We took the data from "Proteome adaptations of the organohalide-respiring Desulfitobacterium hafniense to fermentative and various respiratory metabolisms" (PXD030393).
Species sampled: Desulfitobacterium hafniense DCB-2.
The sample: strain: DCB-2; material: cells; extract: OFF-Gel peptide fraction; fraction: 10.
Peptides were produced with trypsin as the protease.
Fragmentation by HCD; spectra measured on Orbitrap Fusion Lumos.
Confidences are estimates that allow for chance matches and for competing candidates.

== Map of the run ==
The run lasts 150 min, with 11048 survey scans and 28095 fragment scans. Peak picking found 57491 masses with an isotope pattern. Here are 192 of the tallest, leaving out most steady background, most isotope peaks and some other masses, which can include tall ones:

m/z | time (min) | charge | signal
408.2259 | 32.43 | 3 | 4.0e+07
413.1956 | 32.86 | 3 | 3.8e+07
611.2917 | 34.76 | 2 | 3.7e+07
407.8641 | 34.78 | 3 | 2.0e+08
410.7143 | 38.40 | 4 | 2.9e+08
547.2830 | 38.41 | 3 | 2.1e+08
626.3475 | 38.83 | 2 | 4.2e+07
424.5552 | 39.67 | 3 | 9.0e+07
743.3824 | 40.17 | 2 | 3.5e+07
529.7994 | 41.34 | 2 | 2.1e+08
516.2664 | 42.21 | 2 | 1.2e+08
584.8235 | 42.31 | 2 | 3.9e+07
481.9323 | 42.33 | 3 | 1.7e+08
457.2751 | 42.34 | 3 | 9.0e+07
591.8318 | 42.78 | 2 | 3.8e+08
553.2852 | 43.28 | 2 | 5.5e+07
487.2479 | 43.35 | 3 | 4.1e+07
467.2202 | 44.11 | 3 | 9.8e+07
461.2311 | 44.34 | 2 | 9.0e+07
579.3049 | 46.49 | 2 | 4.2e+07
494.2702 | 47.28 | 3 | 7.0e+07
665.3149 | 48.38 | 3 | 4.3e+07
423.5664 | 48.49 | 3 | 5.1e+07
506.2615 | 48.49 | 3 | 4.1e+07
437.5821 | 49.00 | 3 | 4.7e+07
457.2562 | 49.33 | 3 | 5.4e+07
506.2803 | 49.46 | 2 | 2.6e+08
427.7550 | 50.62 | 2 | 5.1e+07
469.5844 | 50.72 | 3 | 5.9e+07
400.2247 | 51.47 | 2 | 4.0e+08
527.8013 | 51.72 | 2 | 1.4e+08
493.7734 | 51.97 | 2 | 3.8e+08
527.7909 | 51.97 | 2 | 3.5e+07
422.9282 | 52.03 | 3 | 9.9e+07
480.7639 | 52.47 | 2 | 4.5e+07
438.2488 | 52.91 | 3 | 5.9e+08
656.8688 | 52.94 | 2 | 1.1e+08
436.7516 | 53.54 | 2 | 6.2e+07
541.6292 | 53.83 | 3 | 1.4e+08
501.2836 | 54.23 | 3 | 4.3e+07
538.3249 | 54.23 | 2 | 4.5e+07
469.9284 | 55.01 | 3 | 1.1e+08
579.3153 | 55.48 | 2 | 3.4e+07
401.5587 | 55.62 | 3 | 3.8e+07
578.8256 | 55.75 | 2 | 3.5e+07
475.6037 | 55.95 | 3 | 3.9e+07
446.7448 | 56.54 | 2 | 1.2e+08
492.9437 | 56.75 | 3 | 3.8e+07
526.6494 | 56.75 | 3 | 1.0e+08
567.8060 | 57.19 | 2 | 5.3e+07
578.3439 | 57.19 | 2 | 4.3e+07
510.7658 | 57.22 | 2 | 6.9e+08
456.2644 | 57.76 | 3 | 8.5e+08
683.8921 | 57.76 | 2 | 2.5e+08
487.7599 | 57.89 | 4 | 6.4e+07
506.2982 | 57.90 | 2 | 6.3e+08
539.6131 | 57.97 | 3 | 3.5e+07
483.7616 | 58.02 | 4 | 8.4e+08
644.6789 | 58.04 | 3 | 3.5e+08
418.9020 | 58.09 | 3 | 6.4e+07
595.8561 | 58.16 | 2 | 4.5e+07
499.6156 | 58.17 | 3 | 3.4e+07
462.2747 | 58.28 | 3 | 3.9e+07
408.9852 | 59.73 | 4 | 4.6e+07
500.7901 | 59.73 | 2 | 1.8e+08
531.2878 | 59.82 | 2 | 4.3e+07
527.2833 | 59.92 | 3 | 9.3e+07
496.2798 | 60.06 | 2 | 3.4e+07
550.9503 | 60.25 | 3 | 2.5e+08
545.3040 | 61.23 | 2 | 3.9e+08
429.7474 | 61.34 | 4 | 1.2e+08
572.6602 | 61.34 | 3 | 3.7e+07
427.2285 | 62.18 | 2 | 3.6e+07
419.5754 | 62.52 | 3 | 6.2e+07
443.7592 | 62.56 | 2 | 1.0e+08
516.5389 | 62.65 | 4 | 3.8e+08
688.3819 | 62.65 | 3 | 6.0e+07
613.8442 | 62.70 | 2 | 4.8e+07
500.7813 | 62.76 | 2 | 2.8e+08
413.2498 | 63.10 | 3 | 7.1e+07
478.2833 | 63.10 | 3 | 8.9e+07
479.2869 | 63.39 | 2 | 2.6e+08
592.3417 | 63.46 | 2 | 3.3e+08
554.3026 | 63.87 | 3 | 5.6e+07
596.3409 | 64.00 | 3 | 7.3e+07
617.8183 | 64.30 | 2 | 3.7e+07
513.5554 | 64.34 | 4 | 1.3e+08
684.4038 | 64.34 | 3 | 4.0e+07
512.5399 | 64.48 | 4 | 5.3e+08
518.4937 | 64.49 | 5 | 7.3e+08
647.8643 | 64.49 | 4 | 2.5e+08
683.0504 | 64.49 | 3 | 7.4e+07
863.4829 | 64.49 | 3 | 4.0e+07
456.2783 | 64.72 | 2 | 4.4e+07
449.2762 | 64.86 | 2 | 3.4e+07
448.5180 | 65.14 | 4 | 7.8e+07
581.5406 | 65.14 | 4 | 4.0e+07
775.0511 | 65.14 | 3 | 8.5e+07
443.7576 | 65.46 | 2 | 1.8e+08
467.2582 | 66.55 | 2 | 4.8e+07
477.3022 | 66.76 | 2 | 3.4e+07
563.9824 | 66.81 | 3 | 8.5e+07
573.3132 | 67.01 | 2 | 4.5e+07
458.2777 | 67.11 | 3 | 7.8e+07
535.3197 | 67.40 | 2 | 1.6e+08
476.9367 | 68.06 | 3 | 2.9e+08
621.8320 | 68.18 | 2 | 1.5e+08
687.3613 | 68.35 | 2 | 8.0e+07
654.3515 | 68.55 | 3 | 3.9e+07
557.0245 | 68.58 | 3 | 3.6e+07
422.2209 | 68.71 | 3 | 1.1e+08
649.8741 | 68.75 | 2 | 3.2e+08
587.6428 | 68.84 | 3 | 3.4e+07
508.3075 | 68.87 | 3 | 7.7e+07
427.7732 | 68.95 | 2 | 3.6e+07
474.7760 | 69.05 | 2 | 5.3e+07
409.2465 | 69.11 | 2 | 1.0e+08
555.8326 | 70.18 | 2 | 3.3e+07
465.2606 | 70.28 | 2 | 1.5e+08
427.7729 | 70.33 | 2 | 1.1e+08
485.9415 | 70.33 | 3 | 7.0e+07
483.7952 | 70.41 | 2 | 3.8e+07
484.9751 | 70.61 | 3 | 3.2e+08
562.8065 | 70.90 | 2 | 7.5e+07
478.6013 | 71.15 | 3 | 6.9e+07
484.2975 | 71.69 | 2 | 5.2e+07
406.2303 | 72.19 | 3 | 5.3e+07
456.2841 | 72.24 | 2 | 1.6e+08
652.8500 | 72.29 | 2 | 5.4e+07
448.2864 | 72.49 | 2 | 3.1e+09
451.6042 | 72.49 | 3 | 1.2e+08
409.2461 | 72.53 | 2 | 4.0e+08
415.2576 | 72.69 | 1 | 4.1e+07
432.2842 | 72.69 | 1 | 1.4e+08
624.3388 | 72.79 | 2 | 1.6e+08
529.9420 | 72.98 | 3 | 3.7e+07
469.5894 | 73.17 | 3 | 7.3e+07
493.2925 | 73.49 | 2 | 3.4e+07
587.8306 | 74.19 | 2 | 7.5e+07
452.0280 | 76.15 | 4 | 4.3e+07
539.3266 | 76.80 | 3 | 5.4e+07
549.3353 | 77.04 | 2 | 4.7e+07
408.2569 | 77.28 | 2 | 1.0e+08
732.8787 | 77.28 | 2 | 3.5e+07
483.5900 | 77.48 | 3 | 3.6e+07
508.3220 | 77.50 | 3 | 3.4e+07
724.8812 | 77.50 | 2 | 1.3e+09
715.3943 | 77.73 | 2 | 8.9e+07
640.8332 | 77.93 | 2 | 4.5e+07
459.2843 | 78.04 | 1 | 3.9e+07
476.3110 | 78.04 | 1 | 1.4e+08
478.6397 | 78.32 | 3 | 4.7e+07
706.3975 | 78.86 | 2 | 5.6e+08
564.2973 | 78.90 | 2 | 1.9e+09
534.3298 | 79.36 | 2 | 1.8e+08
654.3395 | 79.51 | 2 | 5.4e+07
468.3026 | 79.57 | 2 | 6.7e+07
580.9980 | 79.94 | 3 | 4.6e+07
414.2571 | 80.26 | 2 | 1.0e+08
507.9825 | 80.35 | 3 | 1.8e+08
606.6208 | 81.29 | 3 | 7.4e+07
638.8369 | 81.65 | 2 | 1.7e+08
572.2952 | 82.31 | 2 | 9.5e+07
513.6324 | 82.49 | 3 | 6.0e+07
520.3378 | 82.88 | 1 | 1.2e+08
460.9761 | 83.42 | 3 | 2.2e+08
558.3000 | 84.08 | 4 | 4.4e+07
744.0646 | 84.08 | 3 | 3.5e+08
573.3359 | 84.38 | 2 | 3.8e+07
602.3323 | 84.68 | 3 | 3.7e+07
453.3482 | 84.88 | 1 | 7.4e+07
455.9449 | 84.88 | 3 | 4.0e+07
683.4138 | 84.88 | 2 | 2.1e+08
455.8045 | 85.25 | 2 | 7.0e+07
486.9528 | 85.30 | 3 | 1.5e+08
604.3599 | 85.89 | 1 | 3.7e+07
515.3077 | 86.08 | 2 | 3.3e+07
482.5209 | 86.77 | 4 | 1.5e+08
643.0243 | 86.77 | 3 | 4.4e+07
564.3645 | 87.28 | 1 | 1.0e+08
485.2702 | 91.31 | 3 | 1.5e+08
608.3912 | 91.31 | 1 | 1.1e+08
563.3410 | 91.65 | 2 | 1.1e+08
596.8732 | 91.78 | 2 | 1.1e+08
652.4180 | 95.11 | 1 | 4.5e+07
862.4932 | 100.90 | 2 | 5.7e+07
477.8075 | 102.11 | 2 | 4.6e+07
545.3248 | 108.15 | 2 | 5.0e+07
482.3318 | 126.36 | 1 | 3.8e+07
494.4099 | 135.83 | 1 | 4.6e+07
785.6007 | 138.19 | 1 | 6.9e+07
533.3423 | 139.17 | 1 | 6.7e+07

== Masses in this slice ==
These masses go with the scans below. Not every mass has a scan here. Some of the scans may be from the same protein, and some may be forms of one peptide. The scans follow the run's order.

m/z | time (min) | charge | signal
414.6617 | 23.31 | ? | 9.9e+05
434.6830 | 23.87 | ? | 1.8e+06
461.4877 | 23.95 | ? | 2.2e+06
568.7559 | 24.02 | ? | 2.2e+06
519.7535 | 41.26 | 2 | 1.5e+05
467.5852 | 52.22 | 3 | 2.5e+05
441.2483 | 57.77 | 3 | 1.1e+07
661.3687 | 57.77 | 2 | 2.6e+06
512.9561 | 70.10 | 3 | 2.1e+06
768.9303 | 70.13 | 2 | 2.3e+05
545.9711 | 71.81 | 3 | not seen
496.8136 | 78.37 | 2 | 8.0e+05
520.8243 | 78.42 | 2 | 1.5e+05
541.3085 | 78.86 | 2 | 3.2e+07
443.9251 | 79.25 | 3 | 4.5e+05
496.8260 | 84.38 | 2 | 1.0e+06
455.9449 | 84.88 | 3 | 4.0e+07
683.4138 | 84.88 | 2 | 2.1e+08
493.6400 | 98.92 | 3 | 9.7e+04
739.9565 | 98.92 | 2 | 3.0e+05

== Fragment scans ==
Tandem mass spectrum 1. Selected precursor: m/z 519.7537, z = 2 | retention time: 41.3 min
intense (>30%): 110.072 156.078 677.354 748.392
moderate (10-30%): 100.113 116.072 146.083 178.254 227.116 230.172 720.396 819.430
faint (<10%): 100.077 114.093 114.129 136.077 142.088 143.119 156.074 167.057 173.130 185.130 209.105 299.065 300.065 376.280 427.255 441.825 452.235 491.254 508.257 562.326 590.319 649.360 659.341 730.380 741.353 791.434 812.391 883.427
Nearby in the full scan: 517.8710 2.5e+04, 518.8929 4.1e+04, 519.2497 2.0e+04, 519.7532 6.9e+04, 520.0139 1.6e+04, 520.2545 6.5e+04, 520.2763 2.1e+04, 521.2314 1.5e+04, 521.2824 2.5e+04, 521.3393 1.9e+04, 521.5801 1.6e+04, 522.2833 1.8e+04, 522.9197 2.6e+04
Candidate sequences:
1. [+229.1629]-M[+15.9949]NYSAAH, 98%
What each peak is:
110.072 immonium H
136.077 immonium Y
156.078 y1
209.105 y2-H2O
227.116 y2
230.172 whole tag
427.255 b2-CH4SO
491.254 b2
590.319 b3-CH4SO
677.354 b4-CH4SO
741.353 b4
748.392 b5-CH4SO
812.391 b5
819.430 b6-CH4SO
883.427 b6

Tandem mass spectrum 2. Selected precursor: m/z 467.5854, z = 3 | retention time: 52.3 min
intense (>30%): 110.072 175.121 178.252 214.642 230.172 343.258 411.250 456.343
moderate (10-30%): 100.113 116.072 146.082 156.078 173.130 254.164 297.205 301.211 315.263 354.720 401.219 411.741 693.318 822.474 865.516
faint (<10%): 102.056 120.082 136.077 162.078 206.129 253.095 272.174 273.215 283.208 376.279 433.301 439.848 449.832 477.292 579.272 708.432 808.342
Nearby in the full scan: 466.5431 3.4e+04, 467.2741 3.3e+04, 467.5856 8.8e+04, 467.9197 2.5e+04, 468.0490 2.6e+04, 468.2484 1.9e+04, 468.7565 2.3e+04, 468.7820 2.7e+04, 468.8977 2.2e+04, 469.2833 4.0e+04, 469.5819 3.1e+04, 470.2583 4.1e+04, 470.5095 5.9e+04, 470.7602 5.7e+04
Candidate sequences:
1. [+229.1629]-LLHDNC[+47.9847]PRR, 90%
What each peak is:
110.072 immonium H
175.121 y1
206.129 y3-NH3^2
214.642 y3^2
230.172 whole tag
253.095 internal HD
254.164 internal PR
297.205 b3^2
315.263 a1
343.258 b1
354.720 b4^2
411.250 y3-NH3
411.741 b5^2
456.343 b2
579.272 y4
693.318 y5
708.432 b4
808.342 y6
822.474 b5

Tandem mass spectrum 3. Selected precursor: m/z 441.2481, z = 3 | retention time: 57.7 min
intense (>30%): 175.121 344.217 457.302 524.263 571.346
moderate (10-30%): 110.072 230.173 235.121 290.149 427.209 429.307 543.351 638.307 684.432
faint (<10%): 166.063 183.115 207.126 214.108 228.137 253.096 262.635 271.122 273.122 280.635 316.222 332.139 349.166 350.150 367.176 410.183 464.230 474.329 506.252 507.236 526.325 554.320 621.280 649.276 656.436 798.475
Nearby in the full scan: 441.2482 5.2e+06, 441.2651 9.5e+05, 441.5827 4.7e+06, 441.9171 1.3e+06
Candidate sequences:
1. [+229.1629]-NLNINPHDR, 99%
What each peak is:
110.072 immonium H
175.121 y1
207.126 internal PH-CO
214.108 y3^2
228.137 internal LN
230.173 whole tag
235.121 internal PH
253.096 internal HD
262.635 y4^2
273.122 y2-NH3
290.149 y2
316.222 a1
344.217 b1
349.166 internal NPH
350.150 internal PHD
410.183 y3-NH3
427.209 y3
429.307 a2
457.302 b2
506.252 y4-H2O
507.236 y4-NH3
524.263 y4
543.351 a3
554.320 b3-NH3
571.346 b3
621.280 y5-NH3
638.307 y5
656.436 a4
684.432 b4
798.475 b5

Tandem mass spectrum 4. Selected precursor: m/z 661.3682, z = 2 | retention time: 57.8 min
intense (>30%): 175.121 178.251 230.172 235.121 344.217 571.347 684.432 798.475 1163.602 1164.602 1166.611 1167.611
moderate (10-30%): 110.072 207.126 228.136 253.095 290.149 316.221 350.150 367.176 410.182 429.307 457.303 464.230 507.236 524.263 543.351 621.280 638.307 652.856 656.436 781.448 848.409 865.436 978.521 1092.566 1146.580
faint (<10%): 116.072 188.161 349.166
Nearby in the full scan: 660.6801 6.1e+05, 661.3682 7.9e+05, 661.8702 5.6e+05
Same neutral mass as scan 3, at another charge and at about the same time. Shared peaks include that scan's b2, b3, b4, b5, y1, y2, y4 and y5.
Candidate sequences:
1. [+229.1629]-NLNINPHDR, 99%
What each peak is:
110.072 immonium H
175.121 y1
207.126 internal PH-CO
228.136 internal LN
230.172 whole tag
235.121 internal PH
253.095 internal HD
290.149 y2
316.221 a1
344.217 b1
349.166 internal NPH
350.150 internal PHD
410.182 y3-NH3
429.307 a2
457.303 b2
507.236 y4-NH3
524.263 y4
543.351 a3
571.347 b3
621.280 y5-NH3
638.307 y5
652.856 precursor-NH3^2
656.436 a4
684.432 b4
781.448 b5-NH3
798.475 b5
848.409 y7-NH3
865.436 y7
978.521 y8

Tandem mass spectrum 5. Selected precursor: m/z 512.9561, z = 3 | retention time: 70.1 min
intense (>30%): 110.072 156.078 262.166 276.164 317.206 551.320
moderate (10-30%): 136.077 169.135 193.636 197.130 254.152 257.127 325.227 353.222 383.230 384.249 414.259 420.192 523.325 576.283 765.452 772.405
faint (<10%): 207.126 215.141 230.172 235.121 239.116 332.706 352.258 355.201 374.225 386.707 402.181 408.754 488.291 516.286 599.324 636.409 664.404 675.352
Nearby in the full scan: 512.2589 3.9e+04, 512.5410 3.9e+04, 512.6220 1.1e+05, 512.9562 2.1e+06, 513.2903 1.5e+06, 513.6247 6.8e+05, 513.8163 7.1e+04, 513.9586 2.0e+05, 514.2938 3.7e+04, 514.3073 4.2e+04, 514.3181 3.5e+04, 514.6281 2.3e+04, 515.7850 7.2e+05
Candidate sequences:
1. [+229.1629]-SPHITPVGVYTH, 99%
What each peak is:
110.072 immonium H
136.077 immonium Y
156.078 y1
169.135 internal PV-CO
197.130 internal PV
207.126 internal PH-CO
215.141 internal IT
230.172 whole tag
235.121 internal PH
239.116 y2-H2O
254.152 internal PVG
257.127 y2
276.164 b3^2
317.206 b1
332.706 b4^2
353.222 internal PVGV
355.201 internal TPVG
374.225 b5-H2O^2
383.230 b5^2
386.707 y7^2
402.181 y3-H2O
414.259 b2
420.192 y3
516.286 internal PVGVY
523.325 a3
551.320 b3
576.283 y5
636.409 a4
664.404 b4
675.352 y6
765.452 b5
772.405 y7

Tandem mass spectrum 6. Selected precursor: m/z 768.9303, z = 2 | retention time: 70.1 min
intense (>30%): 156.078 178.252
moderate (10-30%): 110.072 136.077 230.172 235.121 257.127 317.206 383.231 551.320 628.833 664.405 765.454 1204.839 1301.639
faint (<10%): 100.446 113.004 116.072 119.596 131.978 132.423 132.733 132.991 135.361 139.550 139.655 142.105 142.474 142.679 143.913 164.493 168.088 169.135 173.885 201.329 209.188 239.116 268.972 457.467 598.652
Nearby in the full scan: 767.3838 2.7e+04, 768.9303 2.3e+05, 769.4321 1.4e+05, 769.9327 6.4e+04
The same neutral mass as scan 5, at another charge and at about the same time. The peaks in common include that scan's b1, b3, b4, b5, y1 and y2.
Candidate sequences:
1. [+229.1629]-SPHITPVGVYTH, 99%
What each peak is:
110.072 immonium H
136.077 immonium Y
156.078 y1
230.172 whole tag
239.116 y2-H2O
257.127 y2
317.206 b1
551.320 b3
664.405 b4
765.454 b5

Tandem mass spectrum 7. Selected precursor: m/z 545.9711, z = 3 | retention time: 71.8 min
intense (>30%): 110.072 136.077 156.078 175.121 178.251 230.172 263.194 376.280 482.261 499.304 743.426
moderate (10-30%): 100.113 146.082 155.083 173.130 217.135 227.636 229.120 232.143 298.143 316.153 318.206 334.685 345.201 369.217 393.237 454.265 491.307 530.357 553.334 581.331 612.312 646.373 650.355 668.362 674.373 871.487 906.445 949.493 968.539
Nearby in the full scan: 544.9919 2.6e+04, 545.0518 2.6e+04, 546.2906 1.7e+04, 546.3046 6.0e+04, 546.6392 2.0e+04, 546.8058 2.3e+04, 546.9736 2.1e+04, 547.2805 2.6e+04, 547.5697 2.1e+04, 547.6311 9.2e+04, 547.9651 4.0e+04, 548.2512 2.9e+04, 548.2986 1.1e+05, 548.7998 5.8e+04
Candidate sequences:
1. [+229.1629]-DHVSPGAPFGPGIR, 98%
What each peak is:
110.072 immonium H
155.083 internal PG
175.121 y1
230.172 whole tag
334.685 b4^2
345.201 b1
454.265 a2
482.261 b2
499.304 y5
553.334 a3
581.331 b3
646.373 y6
650.355 b4-H2O
668.362 b4
743.426 y7
871.487 y9
968.539 y10

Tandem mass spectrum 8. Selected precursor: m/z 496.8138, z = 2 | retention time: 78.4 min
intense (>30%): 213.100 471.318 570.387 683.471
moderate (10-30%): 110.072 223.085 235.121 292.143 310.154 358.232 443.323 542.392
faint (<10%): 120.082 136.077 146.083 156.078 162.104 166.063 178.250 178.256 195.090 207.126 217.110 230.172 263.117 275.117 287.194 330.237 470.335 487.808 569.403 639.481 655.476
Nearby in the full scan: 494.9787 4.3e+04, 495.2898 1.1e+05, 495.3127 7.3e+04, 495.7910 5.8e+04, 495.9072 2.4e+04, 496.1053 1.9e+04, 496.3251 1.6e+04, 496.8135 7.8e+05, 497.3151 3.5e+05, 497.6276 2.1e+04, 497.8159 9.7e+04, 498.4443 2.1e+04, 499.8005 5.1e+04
Candidate sequences:
1. [+229.1629]-GALVLPHG, 99%
What each peak is:
110.072 immonium H
195.090 y2-H2O
207.126 internal PH-CO
213.100 y2
230.172 whole tag
235.121 internal PH
287.194 b1
292.143 y3-H2O
310.154 y3
330.237 a2
358.232 b2
443.323 a3
471.318 b3
487.808 precursor-H2O^2
542.392 a4
570.387 b4
655.476 a5
683.471 b5

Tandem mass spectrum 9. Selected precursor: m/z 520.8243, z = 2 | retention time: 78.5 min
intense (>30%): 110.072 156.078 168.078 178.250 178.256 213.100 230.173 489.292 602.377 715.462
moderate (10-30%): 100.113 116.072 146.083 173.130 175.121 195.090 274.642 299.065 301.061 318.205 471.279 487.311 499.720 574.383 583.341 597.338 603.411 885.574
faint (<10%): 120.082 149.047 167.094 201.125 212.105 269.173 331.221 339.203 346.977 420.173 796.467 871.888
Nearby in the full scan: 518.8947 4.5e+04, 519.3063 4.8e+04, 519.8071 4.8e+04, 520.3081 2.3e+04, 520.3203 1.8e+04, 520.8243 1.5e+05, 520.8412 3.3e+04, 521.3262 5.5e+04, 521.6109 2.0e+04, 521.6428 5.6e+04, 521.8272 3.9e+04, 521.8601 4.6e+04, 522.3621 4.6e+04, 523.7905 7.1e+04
Candidate sequences:
1. [+229.1629]-TGTLLIGH, 99%
What each peak is:
110.072 immonium H
156.078 y1
195.090 y2-H2O
213.100 y2
230.173 whole tag
331.221 b1
471.279 b3-H2O
489.292 b3
574.383 a4
602.377 b4
715.462 b5
885.574 b7

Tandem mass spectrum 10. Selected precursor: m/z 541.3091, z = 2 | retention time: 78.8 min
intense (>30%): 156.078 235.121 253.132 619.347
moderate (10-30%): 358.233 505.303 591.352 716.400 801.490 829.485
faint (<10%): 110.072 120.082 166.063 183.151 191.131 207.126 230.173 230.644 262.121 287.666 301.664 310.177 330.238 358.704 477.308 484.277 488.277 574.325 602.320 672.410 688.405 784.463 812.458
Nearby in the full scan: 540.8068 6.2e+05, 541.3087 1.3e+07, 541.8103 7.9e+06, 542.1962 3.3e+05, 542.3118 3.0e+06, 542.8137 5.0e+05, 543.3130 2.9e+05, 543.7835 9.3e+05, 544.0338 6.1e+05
Candidate sequences:
1. [+229.1629]-QFNPLPH, 99%
What each peak is:
110.072 immonium H
120.082 immonium F
156.078 y1
230.173 whole tag
235.121 y2-H2O
253.132 y2
262.121 internal FN
330.238 a1
358.233 b1
477.308 a2
488.277 b2-NH3
505.303 b2
591.352 a3
602.320 b3-NH3
619.347 b3
688.405 a4
716.400 b4
801.490 a5
812.458 b5-NH3
829.485 b5

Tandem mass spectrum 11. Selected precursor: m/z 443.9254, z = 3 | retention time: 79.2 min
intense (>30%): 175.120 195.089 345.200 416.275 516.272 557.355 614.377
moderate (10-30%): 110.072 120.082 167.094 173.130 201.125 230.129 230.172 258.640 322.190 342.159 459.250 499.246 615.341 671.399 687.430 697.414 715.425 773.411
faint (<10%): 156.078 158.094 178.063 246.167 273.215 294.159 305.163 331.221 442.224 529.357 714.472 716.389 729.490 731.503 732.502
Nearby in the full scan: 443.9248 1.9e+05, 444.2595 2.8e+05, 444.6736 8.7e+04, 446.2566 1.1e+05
Candidate sequences:
1. [+229.1629]-DVLGTVGHFR, 99%
What each peak is:
110.072 immonium H
120.082 immonium F
158.094 y1-NH3
167.094 internal GH-CO
173.130 internal TV-CO
175.120 y1
195.089 internal GH
201.125 internal TV
230.129 y3^2
230.172 whole tag
258.640 y4^2
294.159 internal VGH
305.163 y2-NH3
322.190 y2
342.159 internal GHF
345.200 b1
416.275 a2
442.224 y3-NH3
459.250 y3
499.246 y4-NH3
516.272 y4
529.357 a3
557.355 b3
614.377 b4
615.341 y5
687.430 a5
697.414 b5-H2O
715.425 b5
716.389 y6
773.411 y7

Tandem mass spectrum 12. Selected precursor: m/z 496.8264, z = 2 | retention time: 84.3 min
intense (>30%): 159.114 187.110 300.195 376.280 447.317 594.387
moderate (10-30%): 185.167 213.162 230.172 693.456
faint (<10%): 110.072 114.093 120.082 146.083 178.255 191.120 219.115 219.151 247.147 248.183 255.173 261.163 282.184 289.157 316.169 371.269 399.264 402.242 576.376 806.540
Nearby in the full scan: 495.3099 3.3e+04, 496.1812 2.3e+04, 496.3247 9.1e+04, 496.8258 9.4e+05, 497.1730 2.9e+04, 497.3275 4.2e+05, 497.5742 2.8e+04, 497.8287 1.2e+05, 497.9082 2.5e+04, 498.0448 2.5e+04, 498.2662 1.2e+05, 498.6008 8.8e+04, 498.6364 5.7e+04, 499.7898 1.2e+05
Candidate sequences:
1. SVLVFAK[+229.1629], 99%
What each peak is:
120.082 immonium F
159.114 a2
185.167 internal VL-CO
187.110 b2
191.120 internal FA-CO
213.162 internal VL
219.115 internal FA
219.151 internal VF-CO
230.172 whole tag
247.147 internal VF
282.184 b3-H2O
300.195 b3
371.269 a4
376.280 y1
399.264 b4
447.317 y2
576.376 y3-H2O
594.387 y3
693.456 y4
806.540 y5

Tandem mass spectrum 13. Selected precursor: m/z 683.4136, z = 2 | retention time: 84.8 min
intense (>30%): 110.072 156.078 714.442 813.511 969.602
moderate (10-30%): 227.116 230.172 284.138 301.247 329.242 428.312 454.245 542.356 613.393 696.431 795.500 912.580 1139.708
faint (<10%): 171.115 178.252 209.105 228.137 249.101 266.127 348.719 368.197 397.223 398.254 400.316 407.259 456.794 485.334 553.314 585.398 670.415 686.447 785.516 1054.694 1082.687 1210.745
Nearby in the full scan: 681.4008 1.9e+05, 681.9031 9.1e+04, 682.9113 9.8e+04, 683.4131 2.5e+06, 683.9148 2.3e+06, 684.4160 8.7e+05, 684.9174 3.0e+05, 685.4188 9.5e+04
Candidate sequences:
1. [+229.1629]-VVGGATVVGLGAH, 99%
What each peak is:
110.072 immonium H
156.078 y1
171.115 internal GL
209.105 y2-H2O
227.116 y2
228.137 internal GLG
230.172 whole tag
266.127 y3-H2O
284.138 y3
301.247 a1
329.242 b1
397.223 y4
400.316 a2
428.312 b2
454.245 y5
485.334 b3
542.356 b4
553.314 y6
585.398 a5
613.393 b5
686.447 a6
696.431 b6-H2O
714.442 b6
785.516 a7
795.500 b7-H2O
813.511 b7
912.580 b8
969.602 b9
1054.694 a10
1082.687 b10
1139.708 b11
1210.745 b12

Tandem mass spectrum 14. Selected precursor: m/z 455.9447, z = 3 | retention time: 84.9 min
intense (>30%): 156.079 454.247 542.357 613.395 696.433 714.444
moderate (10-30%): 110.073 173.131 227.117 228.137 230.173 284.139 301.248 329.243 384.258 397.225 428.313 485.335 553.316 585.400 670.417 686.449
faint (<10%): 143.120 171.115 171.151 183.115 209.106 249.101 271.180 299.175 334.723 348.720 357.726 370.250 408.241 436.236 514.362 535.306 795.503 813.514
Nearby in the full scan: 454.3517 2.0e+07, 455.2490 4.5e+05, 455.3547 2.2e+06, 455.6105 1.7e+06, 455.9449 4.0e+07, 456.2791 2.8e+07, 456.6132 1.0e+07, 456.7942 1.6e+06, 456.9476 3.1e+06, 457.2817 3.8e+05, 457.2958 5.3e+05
The same neutral mass as scan 13, at another charge and at about the same time. Shared peaks include scan 13's b6, b7, y1, y2, y3, y4, y5 and y6.
Candidate sequences:
1. [+229.1629]-VVGGATVVGLGAH, 99%
What each peak is:
110.073 immonium H
143.120 internal GL-CO
156.079 y1
171.115 internal GL
209.106 y2-H2O
227.117 y2
228.137 internal GLG
230.173 whole tag
284.139 y3
299.175 internal GLGA
301.248 a1
329.243 b1
397.225 y4
428.313 b2
454.247 y5
485.335 b3
514.362 a4
542.357 b4
553.316 y6
585.400 a5
613.395 b5
686.449 a6
696.433 b6-H2O
714.444 b6
795.503 b7-H2O
813.514 b7

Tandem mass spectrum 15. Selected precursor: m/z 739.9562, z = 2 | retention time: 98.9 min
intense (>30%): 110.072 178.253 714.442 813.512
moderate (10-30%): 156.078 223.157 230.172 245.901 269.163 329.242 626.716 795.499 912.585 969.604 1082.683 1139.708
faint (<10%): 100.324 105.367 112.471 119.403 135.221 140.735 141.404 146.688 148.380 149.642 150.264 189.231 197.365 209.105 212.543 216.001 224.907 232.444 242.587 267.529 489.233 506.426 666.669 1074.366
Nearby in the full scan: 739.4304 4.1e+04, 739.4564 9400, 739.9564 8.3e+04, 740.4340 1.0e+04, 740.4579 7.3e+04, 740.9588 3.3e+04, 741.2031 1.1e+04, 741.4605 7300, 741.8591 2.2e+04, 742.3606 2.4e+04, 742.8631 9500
Against scan 13, this peptide measures about 113.09 Da heavier. The peaks in common include that scan's b1, b6, b7, b8, b9, b10 and b11. Shifted by that mass: scan 13's y1 to 269.163 (y2 here).
Candidate sequences:
1. [+229.1629]-VVGGATVVGLGAHL, 99%
What each peak is:
110.072 immonium H
230.172 whole tag
269.163 y2
329.242 b1
714.442 b6
795.499 b7-H2O
813.512 b7
912.585 b8
969.604 b9
1082.683 b10
1139.708 b11

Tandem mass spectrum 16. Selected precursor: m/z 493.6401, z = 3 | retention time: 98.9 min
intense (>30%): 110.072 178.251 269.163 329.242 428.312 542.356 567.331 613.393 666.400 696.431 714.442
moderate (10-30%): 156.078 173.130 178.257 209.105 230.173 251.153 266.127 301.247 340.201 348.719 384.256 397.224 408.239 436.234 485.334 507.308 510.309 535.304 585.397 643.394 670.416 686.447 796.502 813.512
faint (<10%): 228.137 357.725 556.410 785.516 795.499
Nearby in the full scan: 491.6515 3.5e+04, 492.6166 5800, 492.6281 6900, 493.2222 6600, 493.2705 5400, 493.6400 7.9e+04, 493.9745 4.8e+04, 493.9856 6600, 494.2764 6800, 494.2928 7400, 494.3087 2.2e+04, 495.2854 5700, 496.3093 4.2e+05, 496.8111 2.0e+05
Same neutral mass as scan 15, at another charge and at about the same time. Recurring here: that scan's b1, b6, b7 and y2.
Candidate sequences:
1. [+229.1629]-VVGGATVVGLGAHL, 99%
What each peak is:
110.072 immonium H
209.105 internal AH
228.137 internal GLG
230.173 whole tag
251.153 y2-H2O
266.127 internal GAH
269.163 y2
301.247 a1
329.242 b1
340.201 y3
397.224 y4
428.312 b2
485.334 b3
510.309 y5
542.356 b4
567.331 y6
585.397 a5
613.393 b5
666.400 y7
686.447 a6
696.431 b6-H2O
714.442 b6
785.516 a7
795.499 b7-H2O
796.502 b7-H2O isotope
813.512 b7

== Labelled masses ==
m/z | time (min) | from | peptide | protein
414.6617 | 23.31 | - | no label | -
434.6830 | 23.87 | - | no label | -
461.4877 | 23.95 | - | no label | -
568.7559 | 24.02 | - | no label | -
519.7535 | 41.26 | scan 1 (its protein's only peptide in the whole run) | [+229.1629]-M[+15.9949]NYSAAH | DUF3786 domain-containing protein (B8FRH7) (rests on one peptide)
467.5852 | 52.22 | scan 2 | [+229.1629]-LLHDNC[+47.9847]PRR | Hydrogenase (NiFe) small subunit HydA (B8FWF7)
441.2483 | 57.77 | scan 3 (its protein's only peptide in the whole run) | [+229.1629]-NLNINPHDR | ABC transporter related (B8FV66) (rests on one peptide)
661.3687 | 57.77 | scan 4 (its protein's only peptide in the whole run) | [+229.1629]-NLNINPHDR | ABC transporter related (B8FV66) (rests on one peptide)
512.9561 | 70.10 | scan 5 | [+229.1629]-SPHITPVGVYTH | Alanine racemase (B8FZ85)
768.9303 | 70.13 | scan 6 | [+229.1629]-SPHITPVGVYTH | Alanine racemase (B8FZ85)
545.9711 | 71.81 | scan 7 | [+229.1629]-DHVSPGAPFGPGIR | Dipeptidase (B8FX75)
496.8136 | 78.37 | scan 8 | [+229.1629]-GALVLPHG | rplA
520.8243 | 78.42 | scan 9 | [+229.1629]-TGTLLIGH | Alanine racemase (B8FZ85)
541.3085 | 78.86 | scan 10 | [+229.1629]-QFNPLPH | Dipeptidase (B8FX75)
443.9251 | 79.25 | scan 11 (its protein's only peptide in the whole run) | [+229.1629]-DVLGTVGHFR | CRISPR-associated protein Cas5 (B8FSG3) (rests on one peptide)
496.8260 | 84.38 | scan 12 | SVLVFAK[+229.1629] | rplA
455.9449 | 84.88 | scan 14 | [+229.1629]-VVGGATVVGLGAH | Hydrogenase (NiFe) small subunit HydA (B8FWF7)
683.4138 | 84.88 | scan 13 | [+229.1629]-VVGGATVVGLGAH | Hydrogenase (NiFe) small subunit HydA (B8FWF7)
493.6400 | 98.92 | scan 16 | [+229.1629]-VVGGATVVGLGAHL | Hydrogenase (NiFe) small subunit HydA (B8FWF7)
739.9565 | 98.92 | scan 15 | [+229.1629]-VVGGATVVGLGAHL | Hydrogenase (NiFe) small subunit HydA (B8FWF7)

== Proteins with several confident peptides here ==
- Scans 2, 13, 14, 15 and 16: 3 peptides of Hydrogenase (NiFe) small subunit HydA (Dhaf_2743, B8FWF7). These scans cover residues 228-236 and 329-342 of its 362 residues.
- Scans 5, 6 and 9: 2 peptides of Alanine racemase (Dhaf_4842, B8FZ85). These scans cover residues 151-162 and 219-226 of its 394 residues.
- Scans 7 and 10: 2 peptides of Dipeptidase (Dhaf_2770, B8FX75). These scans cover residues 34-47 and 196-202 of its 467 residues.
- Scans 8 and 12: 2 peptides of Large ribosomal subunit protein uL1 (rplA, B8G1V1). These scans cover residues 61-68 and 74-80 of its 230 residues.